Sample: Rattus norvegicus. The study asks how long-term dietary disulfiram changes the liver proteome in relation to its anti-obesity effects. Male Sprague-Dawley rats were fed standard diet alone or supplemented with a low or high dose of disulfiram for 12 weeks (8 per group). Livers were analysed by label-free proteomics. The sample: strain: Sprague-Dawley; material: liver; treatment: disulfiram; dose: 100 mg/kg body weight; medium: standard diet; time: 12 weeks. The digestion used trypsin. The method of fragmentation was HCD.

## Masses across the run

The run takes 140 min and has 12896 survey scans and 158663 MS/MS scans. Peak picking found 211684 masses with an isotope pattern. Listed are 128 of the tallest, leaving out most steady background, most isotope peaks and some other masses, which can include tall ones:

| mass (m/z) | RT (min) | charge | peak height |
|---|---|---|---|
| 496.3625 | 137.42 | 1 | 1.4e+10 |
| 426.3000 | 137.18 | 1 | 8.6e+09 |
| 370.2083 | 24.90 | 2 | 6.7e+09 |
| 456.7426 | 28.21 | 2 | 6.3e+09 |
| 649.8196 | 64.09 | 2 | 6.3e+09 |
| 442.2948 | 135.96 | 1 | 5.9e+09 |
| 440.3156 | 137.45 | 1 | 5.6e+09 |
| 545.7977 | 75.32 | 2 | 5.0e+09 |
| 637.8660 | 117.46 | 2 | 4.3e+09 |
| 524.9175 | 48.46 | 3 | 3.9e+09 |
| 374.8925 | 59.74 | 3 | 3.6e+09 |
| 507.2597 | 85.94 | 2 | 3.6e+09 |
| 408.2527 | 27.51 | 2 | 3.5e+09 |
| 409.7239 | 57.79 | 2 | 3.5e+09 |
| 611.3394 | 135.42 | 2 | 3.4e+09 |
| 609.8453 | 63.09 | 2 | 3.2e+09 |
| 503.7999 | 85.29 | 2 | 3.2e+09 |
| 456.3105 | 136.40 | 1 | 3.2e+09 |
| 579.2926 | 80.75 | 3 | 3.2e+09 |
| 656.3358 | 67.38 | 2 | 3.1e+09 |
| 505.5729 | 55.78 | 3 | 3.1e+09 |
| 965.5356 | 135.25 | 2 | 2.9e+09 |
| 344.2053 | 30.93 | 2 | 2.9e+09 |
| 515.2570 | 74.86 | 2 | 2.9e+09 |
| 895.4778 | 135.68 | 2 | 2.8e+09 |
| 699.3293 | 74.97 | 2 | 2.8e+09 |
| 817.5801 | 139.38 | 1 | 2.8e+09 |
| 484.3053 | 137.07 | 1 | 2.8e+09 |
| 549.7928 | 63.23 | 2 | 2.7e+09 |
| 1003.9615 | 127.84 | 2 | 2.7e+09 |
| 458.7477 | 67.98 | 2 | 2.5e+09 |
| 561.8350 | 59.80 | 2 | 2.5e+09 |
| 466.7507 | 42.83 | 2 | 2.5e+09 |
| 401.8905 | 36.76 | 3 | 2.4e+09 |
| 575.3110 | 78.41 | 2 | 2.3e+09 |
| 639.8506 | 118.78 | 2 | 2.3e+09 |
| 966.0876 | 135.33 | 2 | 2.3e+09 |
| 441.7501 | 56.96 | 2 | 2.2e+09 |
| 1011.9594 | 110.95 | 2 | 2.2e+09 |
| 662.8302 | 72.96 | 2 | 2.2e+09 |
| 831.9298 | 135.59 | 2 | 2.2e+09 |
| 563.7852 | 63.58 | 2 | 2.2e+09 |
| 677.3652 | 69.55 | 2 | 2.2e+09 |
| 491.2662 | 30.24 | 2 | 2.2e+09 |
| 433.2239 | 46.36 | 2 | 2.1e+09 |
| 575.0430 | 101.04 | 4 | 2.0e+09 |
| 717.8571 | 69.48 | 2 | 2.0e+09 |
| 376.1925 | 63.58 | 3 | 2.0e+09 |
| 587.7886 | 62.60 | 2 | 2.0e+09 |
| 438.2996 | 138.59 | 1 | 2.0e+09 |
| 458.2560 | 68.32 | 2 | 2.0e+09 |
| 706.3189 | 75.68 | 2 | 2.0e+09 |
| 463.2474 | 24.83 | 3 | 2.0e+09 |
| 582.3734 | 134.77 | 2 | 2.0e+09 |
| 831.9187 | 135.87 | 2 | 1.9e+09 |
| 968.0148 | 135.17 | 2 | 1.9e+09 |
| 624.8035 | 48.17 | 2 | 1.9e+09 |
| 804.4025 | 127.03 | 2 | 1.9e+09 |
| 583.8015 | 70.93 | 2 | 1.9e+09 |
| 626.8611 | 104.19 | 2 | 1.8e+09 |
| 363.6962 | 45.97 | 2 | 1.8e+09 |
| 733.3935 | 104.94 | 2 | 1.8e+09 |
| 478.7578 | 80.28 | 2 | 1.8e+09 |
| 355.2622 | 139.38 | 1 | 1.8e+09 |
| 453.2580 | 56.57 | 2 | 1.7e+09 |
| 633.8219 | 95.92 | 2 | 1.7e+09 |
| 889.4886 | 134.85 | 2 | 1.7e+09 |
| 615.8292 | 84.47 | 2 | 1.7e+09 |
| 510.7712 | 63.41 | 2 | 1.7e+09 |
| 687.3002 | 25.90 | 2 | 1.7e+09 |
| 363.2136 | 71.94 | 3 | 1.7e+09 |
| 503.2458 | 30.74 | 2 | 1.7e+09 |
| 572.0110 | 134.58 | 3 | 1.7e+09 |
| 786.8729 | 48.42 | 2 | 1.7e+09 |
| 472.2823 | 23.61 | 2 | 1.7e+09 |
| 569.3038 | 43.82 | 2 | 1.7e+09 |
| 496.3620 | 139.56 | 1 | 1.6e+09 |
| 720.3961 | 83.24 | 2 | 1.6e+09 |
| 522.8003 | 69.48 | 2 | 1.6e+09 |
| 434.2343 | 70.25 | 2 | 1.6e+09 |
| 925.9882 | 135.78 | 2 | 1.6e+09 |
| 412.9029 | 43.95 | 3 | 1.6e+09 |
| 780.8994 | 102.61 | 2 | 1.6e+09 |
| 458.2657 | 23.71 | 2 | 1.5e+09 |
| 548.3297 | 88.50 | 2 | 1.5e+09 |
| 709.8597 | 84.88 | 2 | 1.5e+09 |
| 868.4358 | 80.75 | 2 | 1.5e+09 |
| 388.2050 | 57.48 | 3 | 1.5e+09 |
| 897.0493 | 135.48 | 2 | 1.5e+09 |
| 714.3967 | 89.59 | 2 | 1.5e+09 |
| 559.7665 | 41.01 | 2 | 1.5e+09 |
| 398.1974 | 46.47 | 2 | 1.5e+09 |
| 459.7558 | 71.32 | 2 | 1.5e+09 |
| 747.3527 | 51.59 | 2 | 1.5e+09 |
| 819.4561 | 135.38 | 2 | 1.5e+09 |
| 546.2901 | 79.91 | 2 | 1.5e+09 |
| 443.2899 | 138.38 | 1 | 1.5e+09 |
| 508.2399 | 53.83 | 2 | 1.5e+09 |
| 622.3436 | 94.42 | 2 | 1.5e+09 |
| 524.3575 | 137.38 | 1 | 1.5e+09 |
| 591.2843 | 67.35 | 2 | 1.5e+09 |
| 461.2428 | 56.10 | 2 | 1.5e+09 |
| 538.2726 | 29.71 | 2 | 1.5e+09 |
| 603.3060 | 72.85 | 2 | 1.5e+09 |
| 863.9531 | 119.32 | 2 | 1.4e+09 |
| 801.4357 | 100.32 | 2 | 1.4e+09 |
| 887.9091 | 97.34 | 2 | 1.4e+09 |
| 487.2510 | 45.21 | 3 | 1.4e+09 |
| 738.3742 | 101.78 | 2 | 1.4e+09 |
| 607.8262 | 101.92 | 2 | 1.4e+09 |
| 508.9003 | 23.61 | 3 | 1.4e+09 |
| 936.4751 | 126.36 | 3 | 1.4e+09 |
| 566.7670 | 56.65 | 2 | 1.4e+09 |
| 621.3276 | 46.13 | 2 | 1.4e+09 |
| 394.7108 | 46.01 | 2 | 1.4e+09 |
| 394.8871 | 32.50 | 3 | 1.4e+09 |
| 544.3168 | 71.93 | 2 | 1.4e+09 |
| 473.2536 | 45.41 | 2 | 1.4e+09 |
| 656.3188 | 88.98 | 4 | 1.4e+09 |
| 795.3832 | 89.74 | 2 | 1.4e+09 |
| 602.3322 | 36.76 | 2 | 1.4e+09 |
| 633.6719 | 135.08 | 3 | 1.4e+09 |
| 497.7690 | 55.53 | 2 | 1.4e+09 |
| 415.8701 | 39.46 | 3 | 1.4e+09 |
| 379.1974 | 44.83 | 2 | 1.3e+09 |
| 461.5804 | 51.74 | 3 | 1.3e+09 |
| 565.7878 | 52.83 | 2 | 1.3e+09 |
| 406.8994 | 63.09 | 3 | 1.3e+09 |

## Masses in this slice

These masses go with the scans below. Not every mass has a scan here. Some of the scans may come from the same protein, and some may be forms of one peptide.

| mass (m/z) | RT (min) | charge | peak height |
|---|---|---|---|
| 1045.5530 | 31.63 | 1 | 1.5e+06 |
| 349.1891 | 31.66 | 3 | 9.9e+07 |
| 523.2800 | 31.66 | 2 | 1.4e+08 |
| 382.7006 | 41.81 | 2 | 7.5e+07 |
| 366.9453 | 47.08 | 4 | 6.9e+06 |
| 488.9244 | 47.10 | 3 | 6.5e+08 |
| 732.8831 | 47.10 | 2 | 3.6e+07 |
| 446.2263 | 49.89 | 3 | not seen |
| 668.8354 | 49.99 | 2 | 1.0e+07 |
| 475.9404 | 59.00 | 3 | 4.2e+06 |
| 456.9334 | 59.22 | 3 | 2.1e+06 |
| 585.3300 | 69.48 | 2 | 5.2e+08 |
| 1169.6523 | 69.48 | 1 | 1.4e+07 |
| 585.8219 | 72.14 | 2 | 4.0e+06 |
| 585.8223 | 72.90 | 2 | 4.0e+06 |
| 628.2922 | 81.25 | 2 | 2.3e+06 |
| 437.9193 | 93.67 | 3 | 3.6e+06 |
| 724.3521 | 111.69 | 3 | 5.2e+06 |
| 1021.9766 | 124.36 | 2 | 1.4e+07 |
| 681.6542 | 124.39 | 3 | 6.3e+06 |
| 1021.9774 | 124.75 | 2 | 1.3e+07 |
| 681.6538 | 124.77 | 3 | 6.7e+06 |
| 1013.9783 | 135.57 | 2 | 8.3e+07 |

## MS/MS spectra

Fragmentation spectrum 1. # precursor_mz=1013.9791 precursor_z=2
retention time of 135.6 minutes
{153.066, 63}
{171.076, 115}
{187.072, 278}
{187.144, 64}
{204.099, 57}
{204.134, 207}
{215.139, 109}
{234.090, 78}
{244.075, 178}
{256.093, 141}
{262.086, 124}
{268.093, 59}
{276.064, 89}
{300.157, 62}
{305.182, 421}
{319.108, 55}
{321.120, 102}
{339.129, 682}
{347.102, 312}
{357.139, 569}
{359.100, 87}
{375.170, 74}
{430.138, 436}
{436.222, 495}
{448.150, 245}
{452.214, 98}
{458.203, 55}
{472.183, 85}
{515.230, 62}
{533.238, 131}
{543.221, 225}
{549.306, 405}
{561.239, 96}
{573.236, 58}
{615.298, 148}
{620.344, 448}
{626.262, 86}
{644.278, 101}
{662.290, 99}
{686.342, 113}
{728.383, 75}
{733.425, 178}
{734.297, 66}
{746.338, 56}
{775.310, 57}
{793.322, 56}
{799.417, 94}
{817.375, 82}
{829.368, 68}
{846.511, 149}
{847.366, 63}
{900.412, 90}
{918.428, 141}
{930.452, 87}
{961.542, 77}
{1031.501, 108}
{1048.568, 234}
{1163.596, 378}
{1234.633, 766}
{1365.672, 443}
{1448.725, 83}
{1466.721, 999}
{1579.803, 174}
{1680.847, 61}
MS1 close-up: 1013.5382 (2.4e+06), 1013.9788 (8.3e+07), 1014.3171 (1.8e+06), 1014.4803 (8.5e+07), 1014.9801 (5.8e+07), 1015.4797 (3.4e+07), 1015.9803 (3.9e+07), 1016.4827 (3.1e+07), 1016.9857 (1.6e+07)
First choice: ADC(+57.02)TITMADSDLLALMTGK
Reliability: 0.99
Protein: Sterol carrier protein 2 (Scp2, P11915)
Ion assignments:
m/z 204.134: y2
m/z 305.182: y3
m/z 436.222: y4
m/z 549.306: y5
m/z 620.344: y6
m/z 733.425: y7
m/z 846.511: y8
m/z 961.542: y9
m/z 1048.568: y10
m/z 1163.596: y11
m/z 1234.633: y12
m/z 1365.672: y13
m/z 1466.721: y14
m/z 1579.803: y15
m/z 1680.847: y16
m/z 187.072: b2
m/z 347.102: b3
m/z 448.150: b4
m/z 793.322: b7
m/z 430.138: b4-H2O
m/z 543.221: b5-H2O
m/z 775.310: b7-H2O
m/z 319.108: a3
m/z 187.144: internal TI-CO
m/z 215.139: internal TI
m/z 234.090: internal C(+57.02)T-CO
m/z 244.075: internal C(+57.02)T-H2O
m/z 262.086: internal C(+57.02)T
m/z 276.064: internal DC(+57.02)
m/z 375.170: internal C(+57.02)TI

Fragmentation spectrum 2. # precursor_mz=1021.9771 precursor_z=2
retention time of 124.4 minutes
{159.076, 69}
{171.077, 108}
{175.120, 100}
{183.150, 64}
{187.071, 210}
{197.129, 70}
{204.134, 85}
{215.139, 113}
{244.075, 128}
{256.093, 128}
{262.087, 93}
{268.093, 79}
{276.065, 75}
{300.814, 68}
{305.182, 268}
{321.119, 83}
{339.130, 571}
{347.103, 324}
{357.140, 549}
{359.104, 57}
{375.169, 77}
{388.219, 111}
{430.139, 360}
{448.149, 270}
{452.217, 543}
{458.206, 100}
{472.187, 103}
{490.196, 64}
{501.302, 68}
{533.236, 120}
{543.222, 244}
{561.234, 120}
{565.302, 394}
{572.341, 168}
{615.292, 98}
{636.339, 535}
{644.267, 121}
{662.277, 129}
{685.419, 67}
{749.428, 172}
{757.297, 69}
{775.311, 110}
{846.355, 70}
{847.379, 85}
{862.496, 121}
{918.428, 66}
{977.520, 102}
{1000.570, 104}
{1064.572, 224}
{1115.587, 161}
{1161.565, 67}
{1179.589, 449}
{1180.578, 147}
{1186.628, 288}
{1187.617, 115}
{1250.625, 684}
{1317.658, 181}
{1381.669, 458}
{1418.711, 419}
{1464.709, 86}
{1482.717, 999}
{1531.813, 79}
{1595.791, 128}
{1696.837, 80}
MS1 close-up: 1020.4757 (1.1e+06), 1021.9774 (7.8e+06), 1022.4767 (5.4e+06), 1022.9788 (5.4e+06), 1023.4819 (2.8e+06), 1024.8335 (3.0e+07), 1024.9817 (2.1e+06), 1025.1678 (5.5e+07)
Compared with scan 1, this peptide measures about 16.00 Da heavier. Shared peaks include scan 1's b2, b3, b4, y2 and y3. Moved by the same mass: that scan's y4 to 452.217, y5 to 565.302, y6 to 636.339, y7 to 749.428, y8 to 862.496.
First choice: ADC(+57.02)TITMADSDLLALM(+15.99)TGK
Reliability: 0.99
Protein: Sterol carrier protein 2 (Scp2, P11915)
Ion assignments:
m/z 204.134: y2
m/z 305.182: y3
m/z 452.217: y4
m/z 565.302: y5
m/z 636.339: y6
m/z 749.428: y7
m/z 862.496: y8
m/z 977.520: y9
m/z 1064.572: y10
m/z 1179.589: y11
m/z 1250.625: y12
m/z 1381.669: y13
m/z 1482.717: y14
m/z 1595.791: y15
m/z 1696.837: y16
m/z 187.071: b2
m/z 347.103: b3
m/z 448.149: b4
m/z 561.234: b5
m/z 662.277: b6
m/z 388.219: y4-CH4SO
m/z 501.302: y5-CH4SO
m/z 572.341: y6-CH4SO
m/z 1000.570: y10-CH4SO
m/z 1115.587: y11-CH4SO
m/z 1186.628: y12-CH4SO
m/z 1418.711: y14-CH4SO
m/z 1464.709: y14-H2O
m/z 1531.813: y15-CH4SO
m/z 430.139: b4-H2O
m/z 543.222: b5-H2O
m/z 644.267: b6-H2O
m/z 775.311: b7-H2O
m/z 846.355: b8-H2O
m/z 159.076: a2
m/z 533.236: a5
m/z 197.129: internal TI-H2O
m/z 215.139: internal TI
m/z 244.075: internal C(+57.02)T-H2O
m/z 262.087: internal C(+57.02)T
m/z 276.065: internal DC(+57.02)
m/z 375.169: internal C(+57.02)TI
m/z 490.196: internal DC(+57.02)TI

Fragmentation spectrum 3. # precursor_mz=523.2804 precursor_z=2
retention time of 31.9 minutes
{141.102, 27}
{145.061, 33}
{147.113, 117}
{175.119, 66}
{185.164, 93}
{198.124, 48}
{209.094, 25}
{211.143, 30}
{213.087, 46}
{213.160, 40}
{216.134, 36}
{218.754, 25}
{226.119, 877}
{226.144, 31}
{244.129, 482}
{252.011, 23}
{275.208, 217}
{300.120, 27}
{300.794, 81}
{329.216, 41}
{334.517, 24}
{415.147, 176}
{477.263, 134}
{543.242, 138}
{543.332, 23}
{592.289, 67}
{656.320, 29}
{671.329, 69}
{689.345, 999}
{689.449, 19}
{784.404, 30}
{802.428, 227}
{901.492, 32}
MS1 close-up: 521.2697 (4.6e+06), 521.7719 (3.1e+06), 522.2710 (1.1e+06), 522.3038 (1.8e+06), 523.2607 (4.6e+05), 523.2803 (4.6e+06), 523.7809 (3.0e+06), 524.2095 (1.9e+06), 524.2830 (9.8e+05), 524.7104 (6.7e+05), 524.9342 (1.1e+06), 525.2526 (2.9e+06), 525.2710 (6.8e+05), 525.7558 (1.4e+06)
First choice: GSVLPDSDKK
Reliability: 0.99
Protein: Sterol carrier protein 2 (Scp2, P11915)
Ion assignments:
m/z 147.113: y1
m/z 275.208: y2
m/z 477.263: y4
m/z 592.289: y5
m/z 689.345: y6
m/z 802.428: y7
m/z 901.492: y8
m/z 145.061: b2
m/z 244.129: b3
m/z 656.320: b7
m/z 671.329: y6-H2O
m/z 226.119: b3-H2O
m/z 216.134: a3
m/z 185.164: internal VL-CO
m/z 211.143: internal LP
m/z 213.087: internal PD
m/z 213.160: internal VL
m/z 300.120: internal PDS
m/z 415.147: internal PDSD
m/z 543.242: internal PDSDK

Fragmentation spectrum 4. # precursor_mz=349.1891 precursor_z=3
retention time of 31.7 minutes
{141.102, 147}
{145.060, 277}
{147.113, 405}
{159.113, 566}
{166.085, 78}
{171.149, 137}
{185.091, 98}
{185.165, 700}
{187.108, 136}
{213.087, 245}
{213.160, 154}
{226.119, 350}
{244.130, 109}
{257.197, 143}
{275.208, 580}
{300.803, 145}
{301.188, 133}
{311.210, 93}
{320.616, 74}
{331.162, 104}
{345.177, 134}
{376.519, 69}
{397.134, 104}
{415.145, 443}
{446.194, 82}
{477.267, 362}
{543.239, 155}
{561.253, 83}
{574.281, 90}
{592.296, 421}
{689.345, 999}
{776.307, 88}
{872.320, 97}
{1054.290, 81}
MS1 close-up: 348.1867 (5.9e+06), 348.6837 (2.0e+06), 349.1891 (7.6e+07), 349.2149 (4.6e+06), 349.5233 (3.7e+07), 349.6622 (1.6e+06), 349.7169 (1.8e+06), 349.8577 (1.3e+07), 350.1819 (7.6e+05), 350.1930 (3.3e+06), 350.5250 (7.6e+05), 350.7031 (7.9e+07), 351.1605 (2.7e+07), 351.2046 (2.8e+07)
The same neutral mass as scan 3, at another charge and at about the same time. Recurring here: that scan's b2, b3, y1, y2, y4, y5 and y6.
First choice: GSVLPDSDKK
Reliability: 0.99
Protein: Sterol carrier protein 2 (Scp2, P11915)
Ion assignments:
m/z 147.113: y1
m/z 275.208: y2
m/z 477.267: y4
m/z 592.296: y5
m/z 689.345: y6
m/z 345.177: y6++
m/z 145.060: b2
m/z 244.130: b3
m/z 257.197: y2-H2O
m/z 187.108: y3-NH3++
m/z 574.281: y5-H2O
m/z 226.119: b3-H2O
m/z 185.091: internal PD-CO
m/z 185.165: internal VL-CO
m/z 213.087: internal PD
m/z 213.160: internal VL
m/z 331.162: internal SDK
m/z 415.145: internal PDSD
m/z 543.239: internal PDSDK

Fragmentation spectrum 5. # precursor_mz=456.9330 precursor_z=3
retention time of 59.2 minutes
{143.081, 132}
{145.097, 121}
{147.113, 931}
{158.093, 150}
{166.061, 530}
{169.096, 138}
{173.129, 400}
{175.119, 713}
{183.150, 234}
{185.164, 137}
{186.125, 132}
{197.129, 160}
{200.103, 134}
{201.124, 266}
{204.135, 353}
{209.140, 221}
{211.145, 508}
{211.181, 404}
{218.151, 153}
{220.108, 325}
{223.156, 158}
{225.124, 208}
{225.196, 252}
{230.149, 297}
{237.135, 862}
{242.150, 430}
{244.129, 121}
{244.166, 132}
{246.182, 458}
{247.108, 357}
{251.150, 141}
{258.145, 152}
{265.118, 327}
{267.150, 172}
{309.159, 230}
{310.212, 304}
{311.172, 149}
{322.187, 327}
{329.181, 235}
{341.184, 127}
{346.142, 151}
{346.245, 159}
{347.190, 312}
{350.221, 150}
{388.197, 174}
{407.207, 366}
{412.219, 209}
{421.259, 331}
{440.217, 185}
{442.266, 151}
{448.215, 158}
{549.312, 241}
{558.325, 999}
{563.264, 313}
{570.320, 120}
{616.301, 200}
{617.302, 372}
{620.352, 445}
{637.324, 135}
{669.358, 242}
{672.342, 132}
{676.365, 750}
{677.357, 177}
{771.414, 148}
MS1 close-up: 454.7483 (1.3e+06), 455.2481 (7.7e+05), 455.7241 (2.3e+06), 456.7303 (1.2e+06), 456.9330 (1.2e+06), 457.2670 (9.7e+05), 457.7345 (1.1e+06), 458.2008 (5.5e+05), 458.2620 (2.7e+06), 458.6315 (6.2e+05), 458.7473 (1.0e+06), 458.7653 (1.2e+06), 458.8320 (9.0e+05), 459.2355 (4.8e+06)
First choice: LQSLQLQPDKAK
Reliability: 0.99
Protein: Sterol carrier protein 2 (Scp2, P11915)
Ion assignments:
m/z 147.113: y1
m/z 218.151: y2
m/z 346.245: y3
m/z 558.325: y5
m/z 242.150: b2
m/z 329.181: b3
m/z 442.266: b4
m/z 570.320: b5
m/z 201.124: y2-NH3
m/z 669.358: y6-NH3
m/z 225.124: b2-NH3
m/z 311.172: b3-H2O
m/z 341.184: internal PDK
m/z 412.219: internal PDKA

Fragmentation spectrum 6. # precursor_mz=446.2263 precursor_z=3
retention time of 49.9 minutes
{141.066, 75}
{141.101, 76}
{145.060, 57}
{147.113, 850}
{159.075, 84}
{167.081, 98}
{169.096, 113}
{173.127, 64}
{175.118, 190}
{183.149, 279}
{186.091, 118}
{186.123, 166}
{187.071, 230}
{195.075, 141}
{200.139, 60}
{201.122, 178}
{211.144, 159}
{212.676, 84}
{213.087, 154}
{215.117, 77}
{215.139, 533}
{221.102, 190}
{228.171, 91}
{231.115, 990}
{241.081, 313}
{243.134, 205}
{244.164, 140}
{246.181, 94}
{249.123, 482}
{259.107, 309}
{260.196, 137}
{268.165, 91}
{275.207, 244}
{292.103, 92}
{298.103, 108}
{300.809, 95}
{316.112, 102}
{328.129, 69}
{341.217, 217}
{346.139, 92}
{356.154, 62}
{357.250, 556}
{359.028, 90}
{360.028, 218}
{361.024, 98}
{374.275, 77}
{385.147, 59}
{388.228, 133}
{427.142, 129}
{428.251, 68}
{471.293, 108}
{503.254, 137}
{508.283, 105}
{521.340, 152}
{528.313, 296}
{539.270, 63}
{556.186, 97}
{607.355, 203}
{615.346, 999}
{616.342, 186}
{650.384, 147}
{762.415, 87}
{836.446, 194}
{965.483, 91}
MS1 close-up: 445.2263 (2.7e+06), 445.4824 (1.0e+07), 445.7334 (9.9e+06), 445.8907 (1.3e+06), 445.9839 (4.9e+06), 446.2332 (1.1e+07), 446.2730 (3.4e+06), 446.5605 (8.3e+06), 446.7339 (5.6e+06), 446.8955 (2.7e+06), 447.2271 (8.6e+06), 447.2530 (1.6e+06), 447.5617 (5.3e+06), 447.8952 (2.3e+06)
First choice: LEEEGEEFVKK
Reliability: 0.99
Protein: Sterol carrier protein 2 (Scp2, P11915)
Ion assignments:
m/z 147.113: y1
m/z 275.207: y2
m/z 374.275: y3
m/z 521.340: y4
m/z 650.384: y5
m/z 836.446: y7
m/z 965.483: y8
m/z 243.134: b2
m/z 357.250: y3-NH3
m/z 762.415: y6-NH3
m/z 215.139: a2
m/z 298.103: internal EEG-H2O
m/z 316.112: internal EEG

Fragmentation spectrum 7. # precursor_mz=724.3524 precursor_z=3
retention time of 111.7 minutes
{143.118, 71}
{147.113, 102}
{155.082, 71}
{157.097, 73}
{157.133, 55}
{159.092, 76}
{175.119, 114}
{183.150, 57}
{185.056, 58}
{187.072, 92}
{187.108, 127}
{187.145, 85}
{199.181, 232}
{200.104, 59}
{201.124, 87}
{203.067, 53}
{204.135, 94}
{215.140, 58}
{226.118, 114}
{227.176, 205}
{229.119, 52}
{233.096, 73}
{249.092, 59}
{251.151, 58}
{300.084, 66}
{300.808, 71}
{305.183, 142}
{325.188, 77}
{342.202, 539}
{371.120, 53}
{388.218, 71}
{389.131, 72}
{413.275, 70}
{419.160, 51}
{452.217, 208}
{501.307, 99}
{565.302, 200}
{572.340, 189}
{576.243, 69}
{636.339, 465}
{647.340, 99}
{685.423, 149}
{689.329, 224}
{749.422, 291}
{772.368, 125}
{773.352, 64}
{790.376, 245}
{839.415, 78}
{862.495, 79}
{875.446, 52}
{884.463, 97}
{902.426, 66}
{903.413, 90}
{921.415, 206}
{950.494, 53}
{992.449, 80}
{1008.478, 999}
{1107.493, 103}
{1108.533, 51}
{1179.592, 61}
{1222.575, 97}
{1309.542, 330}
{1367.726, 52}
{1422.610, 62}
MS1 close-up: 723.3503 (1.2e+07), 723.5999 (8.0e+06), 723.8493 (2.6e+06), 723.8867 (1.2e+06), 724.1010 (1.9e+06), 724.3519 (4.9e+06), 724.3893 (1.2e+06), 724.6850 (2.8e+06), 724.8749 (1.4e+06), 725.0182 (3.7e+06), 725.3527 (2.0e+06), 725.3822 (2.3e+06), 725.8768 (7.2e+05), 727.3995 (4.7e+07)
Relative to scan 2, the neutral mass is about 128.10 Da heavier. The peaks in common include that scan's y2, y3, y4, y5, y6, y7 and y11. Shifted by that mass: that scan's b4 to 576.243 (b5 here), b5 to 689.329 (b6 here), b6 to 790.376 (b7 here).
First choice: KADC(+57.02)TITMADSDLLALM(+15.99)TGK
Reliability: 0.99
Protein: Sterol carrier protein 2 (Scp2, P11915)
Ion assignments:
m/z 147.113: y1
m/z 204.135: y2
m/z 305.183: y3
m/z 452.217: y4
m/z 565.302: y5
m/z 636.339: y6
m/z 749.422: y7
m/z 1179.592: y11
m/z 576.243: b5
m/z 689.329: b6
m/z 790.376: b7
m/z 921.415: b8
m/z 992.449: b9
m/z 1107.493: b10
m/z 1309.542: b12
m/z 1422.610: b13
m/z 187.108: y2-NH3
m/z 388.218: y4-CH4SO
m/z 572.340: y6-CH4SO
m/z 685.423: y7-CH4SO
m/z 772.368: b7-H2O
m/z 773.352: b7-NH3
m/z 903.413: b8-H2O
m/z 185.056: internal DS-H2O
m/z 187.072: internal AD
m/z 187.145: internal TI-CO
m/z 199.181: internal LL-CO
m/z 201.124: internal DL-CO
m/z 203.067: internal DS
m/z 215.140: internal TI
m/z 227.176: internal LL
m/z 229.119: internal DL
m/z 233.096: internal TM
m/z 249.092: internal M(+15.99)T
m/z 342.202: internal DLL
m/z 389.131: internal ADSD
m/z 419.160: internal TMAD

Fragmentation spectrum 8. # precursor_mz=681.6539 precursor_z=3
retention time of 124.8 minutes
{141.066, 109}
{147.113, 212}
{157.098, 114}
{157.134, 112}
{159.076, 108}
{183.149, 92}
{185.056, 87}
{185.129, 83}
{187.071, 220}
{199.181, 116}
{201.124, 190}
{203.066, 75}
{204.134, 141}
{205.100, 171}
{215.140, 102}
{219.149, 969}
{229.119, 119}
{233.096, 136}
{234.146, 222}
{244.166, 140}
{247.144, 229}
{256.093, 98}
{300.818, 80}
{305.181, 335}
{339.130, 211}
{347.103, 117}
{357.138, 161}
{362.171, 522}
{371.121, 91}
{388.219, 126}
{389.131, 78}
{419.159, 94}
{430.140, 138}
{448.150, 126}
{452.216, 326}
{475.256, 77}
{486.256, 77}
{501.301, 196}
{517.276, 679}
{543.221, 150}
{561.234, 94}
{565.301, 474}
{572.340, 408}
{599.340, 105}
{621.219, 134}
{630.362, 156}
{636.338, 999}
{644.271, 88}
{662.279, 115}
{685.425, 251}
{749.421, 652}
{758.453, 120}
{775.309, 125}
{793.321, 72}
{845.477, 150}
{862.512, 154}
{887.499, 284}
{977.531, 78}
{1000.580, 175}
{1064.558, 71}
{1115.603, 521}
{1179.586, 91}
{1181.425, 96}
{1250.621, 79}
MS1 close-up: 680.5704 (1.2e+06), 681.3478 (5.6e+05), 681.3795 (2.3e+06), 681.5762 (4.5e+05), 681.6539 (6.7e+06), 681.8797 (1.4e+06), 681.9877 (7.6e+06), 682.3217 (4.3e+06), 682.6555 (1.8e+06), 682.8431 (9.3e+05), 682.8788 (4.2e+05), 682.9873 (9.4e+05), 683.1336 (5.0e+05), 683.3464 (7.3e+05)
Same neutral mass as scan 2, in a different charge state and at about the same time. Shared peaks include scan 2's y5, y6, y7, y8, y9, y10, y11 and y12.
First choice: ADC(+57.02)TITMADSDLLALM(+15.99)TGK
Reliability: 0.99
Protein: Sterol carrier protein 2 (Scp2, P11915)
Ion assignments:
m/z 147.113: y1
m/z 204.134: y2
m/z 305.181: y3
m/z 452.216: y4
m/z 565.301: y5
m/z 636.338: y6
m/z 749.421: y7
m/z 862.512: y8
m/z 977.531: y9
m/z 1064.558: y10
m/z 1179.586: y11
m/z 1250.621: y12
m/z 187.071: b2
m/z 347.103: b3
m/z 448.150: b4
m/z 561.234: b5
m/z 662.279: b6
m/z 793.321: b7
m/z 388.219: y4-CH4SO
m/z 501.301: y5-CH4SO
m/z 572.340: y6-CH4SO
m/z 685.425: y7-CH4SO
m/z 845.477: y8-NH3
m/z 430.140: b4-H2O
m/z 543.221: b5-H2O
m/z 644.271: b6-H2O
m/z 775.309: b7-H2O
m/z 159.076: a2
m/z 157.134: internal LA-CO
m/z 185.056: internal DS-H2O
m/z 185.129: internal LA
m/z 201.124: internal DL-CO
m/z 203.066: internal DS
m/z 205.100: internal TM-CO
m/z 215.140: internal TI
m/z 229.119: internal DL
m/z 233.096: internal TM
m/z 389.131: internal ADSD
m/z 419.159: internal TMAD

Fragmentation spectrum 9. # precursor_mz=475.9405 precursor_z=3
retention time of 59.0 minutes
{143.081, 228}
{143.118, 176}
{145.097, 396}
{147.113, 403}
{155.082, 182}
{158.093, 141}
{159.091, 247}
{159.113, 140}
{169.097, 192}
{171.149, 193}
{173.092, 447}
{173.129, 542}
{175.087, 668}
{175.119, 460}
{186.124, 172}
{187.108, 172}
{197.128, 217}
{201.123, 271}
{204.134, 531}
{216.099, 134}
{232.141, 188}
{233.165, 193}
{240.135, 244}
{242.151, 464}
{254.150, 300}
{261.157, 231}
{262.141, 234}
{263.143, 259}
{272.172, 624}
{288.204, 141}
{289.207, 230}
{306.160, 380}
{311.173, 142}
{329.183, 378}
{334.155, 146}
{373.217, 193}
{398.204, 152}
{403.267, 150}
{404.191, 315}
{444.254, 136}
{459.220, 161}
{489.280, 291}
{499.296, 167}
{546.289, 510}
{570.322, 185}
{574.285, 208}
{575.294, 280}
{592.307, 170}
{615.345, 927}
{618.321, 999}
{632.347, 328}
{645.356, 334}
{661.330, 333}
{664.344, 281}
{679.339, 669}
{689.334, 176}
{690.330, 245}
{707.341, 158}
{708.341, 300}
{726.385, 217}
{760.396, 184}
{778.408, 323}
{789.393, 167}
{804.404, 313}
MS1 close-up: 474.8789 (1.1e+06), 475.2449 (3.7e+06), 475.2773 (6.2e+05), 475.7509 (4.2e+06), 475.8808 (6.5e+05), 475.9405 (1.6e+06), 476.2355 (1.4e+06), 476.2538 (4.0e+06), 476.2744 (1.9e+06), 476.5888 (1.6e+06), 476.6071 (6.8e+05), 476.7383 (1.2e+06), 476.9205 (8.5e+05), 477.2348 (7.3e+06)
Against scan 5, the neutral mass is about 57.02 Da heavier. The peaks in common include scan 5's b2, b3, b5 and y1. Moved by the same mass: that scan's y3 to 403.267, y5 to 615.345.
First choice: LQSLQLQPDK(+57.02)AK
Reliability: 0.65
Could also be: LQSLQLQPDKAK(+57.02), probability 0.10
Protein: Sterol carrier protein 2 (Scp2, P11915), if the peptide is right
Ion assignments (best match):
m/z 147.113: y1
m/z 403.267: y3
m/z 615.345: y5
m/z 242.151: b2
m/z 329.183: b3
m/z 570.322: b5
m/z 201.123: y2-NH3
m/z 726.385: y6-NH3
m/z 311.173: b3-H2O

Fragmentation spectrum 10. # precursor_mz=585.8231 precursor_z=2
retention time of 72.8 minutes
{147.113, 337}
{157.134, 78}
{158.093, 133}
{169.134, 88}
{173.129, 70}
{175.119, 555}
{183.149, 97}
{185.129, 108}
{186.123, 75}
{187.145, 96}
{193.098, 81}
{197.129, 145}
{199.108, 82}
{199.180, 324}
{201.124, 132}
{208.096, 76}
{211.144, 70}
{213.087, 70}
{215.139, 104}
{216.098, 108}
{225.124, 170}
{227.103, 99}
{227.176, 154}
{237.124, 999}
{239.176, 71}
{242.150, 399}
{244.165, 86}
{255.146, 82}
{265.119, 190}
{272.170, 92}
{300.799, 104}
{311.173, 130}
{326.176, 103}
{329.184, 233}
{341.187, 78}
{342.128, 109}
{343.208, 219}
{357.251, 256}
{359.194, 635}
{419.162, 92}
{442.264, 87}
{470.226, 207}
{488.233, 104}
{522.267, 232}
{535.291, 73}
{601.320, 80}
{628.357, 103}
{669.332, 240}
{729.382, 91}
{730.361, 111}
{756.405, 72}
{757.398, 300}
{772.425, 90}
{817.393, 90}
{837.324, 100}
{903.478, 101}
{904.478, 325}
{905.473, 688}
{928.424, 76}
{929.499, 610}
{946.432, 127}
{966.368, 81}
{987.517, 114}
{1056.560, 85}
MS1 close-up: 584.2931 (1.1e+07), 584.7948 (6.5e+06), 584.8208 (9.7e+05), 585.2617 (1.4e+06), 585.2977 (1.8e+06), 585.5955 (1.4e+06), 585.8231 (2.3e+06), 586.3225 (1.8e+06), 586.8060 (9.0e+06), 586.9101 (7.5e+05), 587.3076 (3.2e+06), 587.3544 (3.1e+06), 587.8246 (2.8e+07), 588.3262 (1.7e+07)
Relative to scan 5, the neutral mass is about 198.15 Da lighter. The peaks in common include that scan's b2, b3, b4 and y1.
First choice: LQSLQLQ(+0.98)PDK
Reliability: 0.98
Protein: Sterol carrier protein 2 (Scp2, P11915)
Ion assignments:
m/z 147.113: y1
m/z 359.194: y3
m/z 488.233: y4
m/z 601.320: y5
m/z 729.382: y6
m/z 929.499: y8
m/z 242.150: b2
m/z 329.184: b3
m/z 442.264: b4
m/z 341.187: y3-H2O
m/z 470.226: y4-H2O
m/z 225.124: b2-NH3
m/z 311.173: b3-H2O
m/z 342.128: internal Q(+0.98)PD

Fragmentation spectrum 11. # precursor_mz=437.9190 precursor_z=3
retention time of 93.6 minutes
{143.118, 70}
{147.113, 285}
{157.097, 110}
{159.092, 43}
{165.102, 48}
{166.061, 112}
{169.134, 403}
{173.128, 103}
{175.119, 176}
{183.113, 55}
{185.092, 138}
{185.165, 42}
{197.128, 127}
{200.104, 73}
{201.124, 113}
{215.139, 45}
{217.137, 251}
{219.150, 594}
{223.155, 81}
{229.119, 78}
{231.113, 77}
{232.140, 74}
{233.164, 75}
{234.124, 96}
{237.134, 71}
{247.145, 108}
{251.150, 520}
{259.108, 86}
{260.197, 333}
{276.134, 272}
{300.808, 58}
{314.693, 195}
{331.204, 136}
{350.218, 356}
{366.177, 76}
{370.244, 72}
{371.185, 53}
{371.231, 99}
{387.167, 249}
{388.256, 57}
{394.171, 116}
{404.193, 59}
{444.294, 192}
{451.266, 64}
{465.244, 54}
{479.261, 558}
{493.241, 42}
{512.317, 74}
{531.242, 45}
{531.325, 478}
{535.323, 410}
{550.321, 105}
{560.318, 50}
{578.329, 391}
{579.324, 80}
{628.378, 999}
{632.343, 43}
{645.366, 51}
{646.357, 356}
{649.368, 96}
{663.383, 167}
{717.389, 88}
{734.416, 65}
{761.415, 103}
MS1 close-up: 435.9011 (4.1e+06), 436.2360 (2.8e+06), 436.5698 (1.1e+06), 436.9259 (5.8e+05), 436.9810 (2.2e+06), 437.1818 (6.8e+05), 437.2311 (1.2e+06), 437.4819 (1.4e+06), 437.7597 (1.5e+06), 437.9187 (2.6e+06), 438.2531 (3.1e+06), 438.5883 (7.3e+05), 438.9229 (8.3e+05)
First choice: LHVEVAQFQLK
Reliability: 0.99
Protein: 17S U2 SnRNP complex component HTATSF1 (Htatsf1, A6KSQ2)
Ion assignments:
m/z 147.113: y1
m/z 260.197: y2
m/z 388.256: y3
m/z 535.323: y4
m/z 663.383: y5
m/z 734.416: y6
m/z 251.150: b2
m/z 350.218: b3
m/z 479.261: b4
m/z 578.329: b5
m/z 649.368: b6
m/z 370.244: y3-H2O
m/z 371.231: y3-NH3
m/z 646.357: y5-NH3
m/z 717.389: y6-NH3
m/z 560.318: b5-H2O
m/z 223.155: a2
m/z 451.266: a4
m/z 366.177: internal HVE
m/z 404.193: internal QFQ
m/z 465.244: internal HVEV

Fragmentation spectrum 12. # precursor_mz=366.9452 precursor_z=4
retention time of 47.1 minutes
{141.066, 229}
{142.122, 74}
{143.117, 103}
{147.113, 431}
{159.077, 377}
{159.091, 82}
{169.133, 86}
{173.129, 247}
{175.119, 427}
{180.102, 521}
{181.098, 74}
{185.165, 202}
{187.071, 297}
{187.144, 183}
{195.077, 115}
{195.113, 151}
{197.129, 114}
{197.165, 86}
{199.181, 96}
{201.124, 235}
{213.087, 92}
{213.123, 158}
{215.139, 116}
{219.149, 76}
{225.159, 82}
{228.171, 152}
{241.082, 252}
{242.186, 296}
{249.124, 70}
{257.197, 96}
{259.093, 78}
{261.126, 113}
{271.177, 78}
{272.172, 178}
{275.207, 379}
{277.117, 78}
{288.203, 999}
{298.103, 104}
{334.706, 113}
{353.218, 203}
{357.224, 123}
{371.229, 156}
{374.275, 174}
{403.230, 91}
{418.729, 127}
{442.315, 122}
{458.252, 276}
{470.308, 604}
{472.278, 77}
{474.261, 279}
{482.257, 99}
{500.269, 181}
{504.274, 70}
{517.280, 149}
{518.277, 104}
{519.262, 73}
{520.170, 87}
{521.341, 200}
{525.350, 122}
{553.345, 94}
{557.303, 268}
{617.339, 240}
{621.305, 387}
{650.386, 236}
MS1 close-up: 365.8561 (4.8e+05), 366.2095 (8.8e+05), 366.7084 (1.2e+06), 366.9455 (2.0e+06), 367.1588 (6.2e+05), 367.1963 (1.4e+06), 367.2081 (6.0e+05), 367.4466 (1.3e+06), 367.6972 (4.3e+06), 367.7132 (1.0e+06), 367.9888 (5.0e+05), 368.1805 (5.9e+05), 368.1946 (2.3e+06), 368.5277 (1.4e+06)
Compared with scan 6, this peptide measures about 128.09 Da heavier. Recurring here: scan 6's y1, y2, y3, y4 and y5. Shifted by that mass: that scan's b2 to 371.229 (b3 here).
First choice: KLEEEGEEFVKK
Reliability: 0.99
Protein: Sterol carrier protein 2 (Scp2, P11915)
Ion assignments:
m/z 147.113: y1
m/z 275.207: y2
m/z 374.275: y3
m/z 521.341: y4
m/z 650.386: y5
m/z 418.729: y7++
m/z 242.186: b2
m/z 371.229: b3
m/z 500.269: b4
m/z 257.197: y2-H2O
m/z 225.159: b2-NH3
m/z 353.218: b3-H2O
m/z 482.257: b4-H2O
m/z 472.278: a4

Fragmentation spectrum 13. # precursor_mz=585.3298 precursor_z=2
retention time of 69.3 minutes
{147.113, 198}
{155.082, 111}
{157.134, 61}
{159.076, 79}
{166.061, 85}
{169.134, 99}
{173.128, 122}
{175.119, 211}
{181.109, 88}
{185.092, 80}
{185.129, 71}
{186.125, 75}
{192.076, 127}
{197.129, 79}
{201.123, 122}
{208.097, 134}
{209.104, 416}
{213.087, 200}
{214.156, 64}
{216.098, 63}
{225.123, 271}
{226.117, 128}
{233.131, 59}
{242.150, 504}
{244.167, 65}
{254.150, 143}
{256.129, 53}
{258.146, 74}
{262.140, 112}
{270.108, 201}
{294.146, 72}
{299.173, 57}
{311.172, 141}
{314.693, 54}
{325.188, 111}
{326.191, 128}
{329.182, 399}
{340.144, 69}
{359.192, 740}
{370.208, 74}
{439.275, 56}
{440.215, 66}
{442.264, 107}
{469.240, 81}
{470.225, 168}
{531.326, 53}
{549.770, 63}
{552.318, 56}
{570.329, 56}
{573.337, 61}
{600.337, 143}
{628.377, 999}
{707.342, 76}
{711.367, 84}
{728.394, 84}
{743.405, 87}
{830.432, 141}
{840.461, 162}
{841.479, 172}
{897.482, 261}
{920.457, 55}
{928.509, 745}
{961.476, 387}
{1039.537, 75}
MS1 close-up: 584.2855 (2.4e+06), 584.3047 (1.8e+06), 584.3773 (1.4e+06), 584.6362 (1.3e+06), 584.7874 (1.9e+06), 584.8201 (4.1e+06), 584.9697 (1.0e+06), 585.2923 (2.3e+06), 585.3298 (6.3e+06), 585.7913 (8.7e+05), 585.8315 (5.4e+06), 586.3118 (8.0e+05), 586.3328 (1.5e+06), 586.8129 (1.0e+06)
Compared with scan 10, this peptide measures about 0.99 Da lighter. The peaks in common include that scan's b2, b3, b4, y1 and y3. Shifted by that mass: scan 10's y5 to 600.337, y6 to 728.394, y8 to 928.509.
First choice: LQSLQLQPDK
Reliability: 0.99
Protein: Sterol carrier protein 2 (Scp2, P11915)
Ion assignments:
m/z 147.113: y1
m/z 262.140: y2
m/z 359.192: y3
m/z 600.337: y5
m/z 728.394: y6
m/z 841.479: y7
m/z 928.509: y8
m/z 242.150: b2
m/z 329.182: b3
m/z 442.264: b4
m/z 570.329: b5
m/z 469.240: y4-H2O
m/z 470.225: y4-NH3
m/z 711.367: y6-NH3
m/z 1039.537: y9-NH3
m/z 225.123: b2-NH3
m/z 311.172: b3-H2O
m/z 552.318: b5-H2O
m/z 214.156: a2
m/z 173.128: internal SL-CO
m/z 185.092: internal PD-CO
m/z 201.123: internal SL
m/z 213.087: internal PD
m/z 216.098: internal QS
m/z 226.117: internal QP
m/z 370.208: internal QLQ

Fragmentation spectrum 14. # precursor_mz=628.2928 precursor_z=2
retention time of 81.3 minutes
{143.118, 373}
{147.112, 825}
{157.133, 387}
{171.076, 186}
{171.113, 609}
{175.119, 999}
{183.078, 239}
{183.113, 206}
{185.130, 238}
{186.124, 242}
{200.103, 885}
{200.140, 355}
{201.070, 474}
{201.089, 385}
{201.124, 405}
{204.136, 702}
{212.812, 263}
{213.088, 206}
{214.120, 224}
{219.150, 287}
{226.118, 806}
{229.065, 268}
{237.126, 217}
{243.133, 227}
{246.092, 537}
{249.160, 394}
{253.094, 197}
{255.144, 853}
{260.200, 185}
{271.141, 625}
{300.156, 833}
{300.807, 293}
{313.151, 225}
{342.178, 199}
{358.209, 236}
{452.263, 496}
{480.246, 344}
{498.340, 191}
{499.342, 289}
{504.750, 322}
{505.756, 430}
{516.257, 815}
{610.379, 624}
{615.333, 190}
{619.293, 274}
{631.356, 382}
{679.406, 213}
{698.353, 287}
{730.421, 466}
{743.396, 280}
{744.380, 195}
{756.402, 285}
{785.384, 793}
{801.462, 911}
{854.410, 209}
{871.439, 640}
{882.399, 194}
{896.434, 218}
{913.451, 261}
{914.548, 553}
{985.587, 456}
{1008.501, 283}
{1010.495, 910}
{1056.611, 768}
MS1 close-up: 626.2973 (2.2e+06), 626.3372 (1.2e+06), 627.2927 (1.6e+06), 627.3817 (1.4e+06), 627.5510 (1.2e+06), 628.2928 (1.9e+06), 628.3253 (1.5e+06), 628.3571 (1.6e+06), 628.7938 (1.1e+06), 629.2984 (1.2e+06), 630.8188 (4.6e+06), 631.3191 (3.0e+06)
First choice: MNPQSAFFQ(+0.98)GK
Reliability: 0.98
Protein: Sterol carrier protein 2 (Scp2, P11915)
Ion assignments:
m/z 147.112: y1
m/z 204.136: y2
m/z 480.246: y4
m/z 698.353: y6
m/z 785.384: y7
m/z 913.451: y8
m/z 1010.495: y9
m/z 505.756: y9++
m/z 246.092: b2
m/z 186.124: y2-H2O
m/z 229.065: b2-NH3
m/z 619.293: precursor-H2O++
m/z 313.151: internal PQS

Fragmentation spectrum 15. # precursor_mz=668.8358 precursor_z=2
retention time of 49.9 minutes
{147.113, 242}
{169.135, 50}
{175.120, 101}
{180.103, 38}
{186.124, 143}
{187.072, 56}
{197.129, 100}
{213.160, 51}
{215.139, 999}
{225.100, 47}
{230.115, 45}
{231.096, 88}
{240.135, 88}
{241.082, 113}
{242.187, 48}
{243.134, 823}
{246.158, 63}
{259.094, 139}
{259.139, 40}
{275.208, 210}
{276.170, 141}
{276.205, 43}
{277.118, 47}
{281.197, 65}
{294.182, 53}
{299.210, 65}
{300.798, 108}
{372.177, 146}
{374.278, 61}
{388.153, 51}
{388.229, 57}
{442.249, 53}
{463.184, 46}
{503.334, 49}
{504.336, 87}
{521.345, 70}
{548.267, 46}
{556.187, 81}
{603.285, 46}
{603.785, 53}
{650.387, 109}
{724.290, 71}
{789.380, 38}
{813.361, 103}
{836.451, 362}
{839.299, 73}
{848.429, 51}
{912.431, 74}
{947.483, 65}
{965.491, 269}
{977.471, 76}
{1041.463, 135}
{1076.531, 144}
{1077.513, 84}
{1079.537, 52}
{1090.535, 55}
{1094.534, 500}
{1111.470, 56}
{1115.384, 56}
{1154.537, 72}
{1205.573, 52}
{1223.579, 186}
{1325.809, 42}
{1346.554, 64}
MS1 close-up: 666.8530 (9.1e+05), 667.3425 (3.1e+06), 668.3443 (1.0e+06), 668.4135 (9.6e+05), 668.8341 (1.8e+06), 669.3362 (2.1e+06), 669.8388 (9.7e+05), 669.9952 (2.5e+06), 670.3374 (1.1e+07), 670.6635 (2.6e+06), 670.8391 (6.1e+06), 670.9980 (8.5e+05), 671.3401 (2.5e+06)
Same neutral mass as scan 6, at another charge and at about the same time. Recurring here: that scan's b2, y1, y2, y3, y4, y5, y7 and y8.
First choice: LEEEGEEFVKK
Reliability: 0.99
Protein: Sterol carrier protein 2 (Scp2, P11915)
Ion assignments:
m/z 147.113: y1
m/z 275.208: y2
m/z 374.278: y3
m/z 521.345: y4
m/z 650.387: y5
m/z 836.451: y7
m/z 965.491: y8
m/z 1094.534: y9
m/z 1223.579: y10
m/z 243.134: b2
m/z 372.177: b3
m/z 503.334: y4-H2O
m/z 947.483: y8-H2O
m/z 1076.531: y9-H2O
m/z 1077.513: y9-NH3
m/z 1205.573: y10-H2O
m/z 603.285: y10-H2O++
m/z 603.785: y10-NH3++
m/z 215.139: a2
m/z 187.072: internal EG
m/z 231.096: internal EE-CO
m/z 241.082: internal EE-H2O
m/z 259.094: internal EE
m/z 277.118: internal EF
m/z 463.184: internal GEEF

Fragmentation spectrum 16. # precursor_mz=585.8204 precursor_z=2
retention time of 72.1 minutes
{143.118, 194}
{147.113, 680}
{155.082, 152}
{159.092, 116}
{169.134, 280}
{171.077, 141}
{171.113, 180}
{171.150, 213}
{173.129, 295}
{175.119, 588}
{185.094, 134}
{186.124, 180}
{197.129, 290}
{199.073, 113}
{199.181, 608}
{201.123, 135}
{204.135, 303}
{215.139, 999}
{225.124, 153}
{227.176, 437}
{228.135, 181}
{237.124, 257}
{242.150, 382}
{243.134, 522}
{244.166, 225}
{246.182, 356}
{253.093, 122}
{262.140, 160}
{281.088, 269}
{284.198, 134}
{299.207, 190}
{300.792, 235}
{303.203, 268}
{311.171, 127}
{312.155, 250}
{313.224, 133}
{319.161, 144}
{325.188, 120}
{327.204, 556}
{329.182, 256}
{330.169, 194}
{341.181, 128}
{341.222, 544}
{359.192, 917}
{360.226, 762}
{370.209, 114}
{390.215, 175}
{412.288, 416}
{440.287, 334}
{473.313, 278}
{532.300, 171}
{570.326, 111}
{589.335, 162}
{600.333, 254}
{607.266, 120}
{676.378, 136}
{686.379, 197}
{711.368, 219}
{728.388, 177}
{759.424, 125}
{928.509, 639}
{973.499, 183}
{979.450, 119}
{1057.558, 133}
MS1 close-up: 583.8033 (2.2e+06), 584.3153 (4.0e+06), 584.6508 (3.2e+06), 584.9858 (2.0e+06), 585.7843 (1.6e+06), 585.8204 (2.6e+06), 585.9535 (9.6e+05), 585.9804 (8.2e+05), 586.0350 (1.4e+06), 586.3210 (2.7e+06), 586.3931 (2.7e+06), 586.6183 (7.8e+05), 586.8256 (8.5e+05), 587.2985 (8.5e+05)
Relative to scan 13, the neutral mass is about 0.98 Da heavier. Shared peaks include scan 13's y1, y2, y3, y5, y6 and y8. Shifted by that mass: that scan's b2 to 243.134, b3 to 330.169.
First choice: LQ(+0.98)SLQLQPDK
Reliability: 0.55
Could also be: LQSLQLQPDK as its M+1 isotope, probability 0.40
Protein: Sterol carrier protein 2 (Scp2, P11915)
Ion assignments (best match):
m/z 147.113: y1
m/z 262.140: y2
m/z 359.192: y3
m/z 600.333: y5
m/z 728.388: y6
m/z 928.509: y8
m/z 1057.558: y9
m/z 243.134: b2
m/z 330.169: b3
m/z 341.181: y3-H2O
m/z 711.368: y6-NH3
m/z 225.124: b2-H2O
m/z 312.155: b3-H2O
m/z 215.139: a2
m/z 311.171: internal SLQ-H2O
m/z 329.182: internal SLQ
m/z 370.209: internal QLQ

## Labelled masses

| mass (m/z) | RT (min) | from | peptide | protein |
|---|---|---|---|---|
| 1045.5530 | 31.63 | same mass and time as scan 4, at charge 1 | GSVLPDSDKK | Scp2 |
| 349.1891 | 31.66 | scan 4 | GSVLPDSDKK | Scp2 |
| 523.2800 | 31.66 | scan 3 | GSVLPDSDKK | Scp2 |
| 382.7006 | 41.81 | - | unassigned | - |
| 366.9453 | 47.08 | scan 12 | KLEEEGEEFVKK | Scp2 |
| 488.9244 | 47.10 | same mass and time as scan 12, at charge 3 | KLEEEGEEFVKK | Scp2 |
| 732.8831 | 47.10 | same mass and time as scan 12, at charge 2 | KLEEEGEEFVKK | Scp2 |
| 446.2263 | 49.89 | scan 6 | LEEEGEEFVKK | Scp2 |
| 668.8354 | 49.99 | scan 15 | LEEEGEEFVKK | Scp2 |
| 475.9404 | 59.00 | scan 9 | LQSLQLQPDK(+57.02)AK (uncertain) | Scp2, if the peptide is right |
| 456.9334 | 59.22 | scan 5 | LQSLQLQPDKAK | Scp2 |
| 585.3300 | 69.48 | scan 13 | LQSLQLQPDK | Scp2 |
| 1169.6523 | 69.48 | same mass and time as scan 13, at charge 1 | LQSLQLQPDK | Scp2 |
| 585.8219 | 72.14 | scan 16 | LQ(+0.98)SLQLQPDK (uncertain) | Scp2 |
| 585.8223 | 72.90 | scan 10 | LQSLQLQ(+0.98)PDK | Scp2 |
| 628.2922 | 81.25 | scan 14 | MNPQSAFFQ(+0.98)GK | Scp2 |
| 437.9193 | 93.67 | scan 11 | LHVEVAQFQLK | Htatsf1 |
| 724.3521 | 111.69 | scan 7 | KADC(+57.02)TITMADSDLLALM(+15.99)TGK | Scp2 |
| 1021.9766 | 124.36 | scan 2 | ADC(+57.02)TITMADSDLLALM(+15.99)TGK | Scp2 |
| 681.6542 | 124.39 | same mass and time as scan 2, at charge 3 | ADC(+57.02)TITMADSDLLALM(+15.99)TGK | Scp2 |
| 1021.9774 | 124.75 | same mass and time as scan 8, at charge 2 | ADC(+57.02)TITMADSDLLALM(+15.99)TGK | Scp2 |
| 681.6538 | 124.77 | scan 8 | ADC(+57.02)TITMADSDLLALM(+15.99)TGK | Scp2 |
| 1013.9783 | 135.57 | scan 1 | ADC(+57.02)TITMADSDLLALMTGK | Scp2 |

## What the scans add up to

- Scans 1, 2, 3, 4, 5, 6, 7, 8, 10, 12, 13, 14, 15 and 16: 8 peptides of Sterol carrier protein 2 (Scp2, P11915). These scans cover residues 443-454, 483-522 and 535-546 of its 547 residues. Scan 9 may belong here too.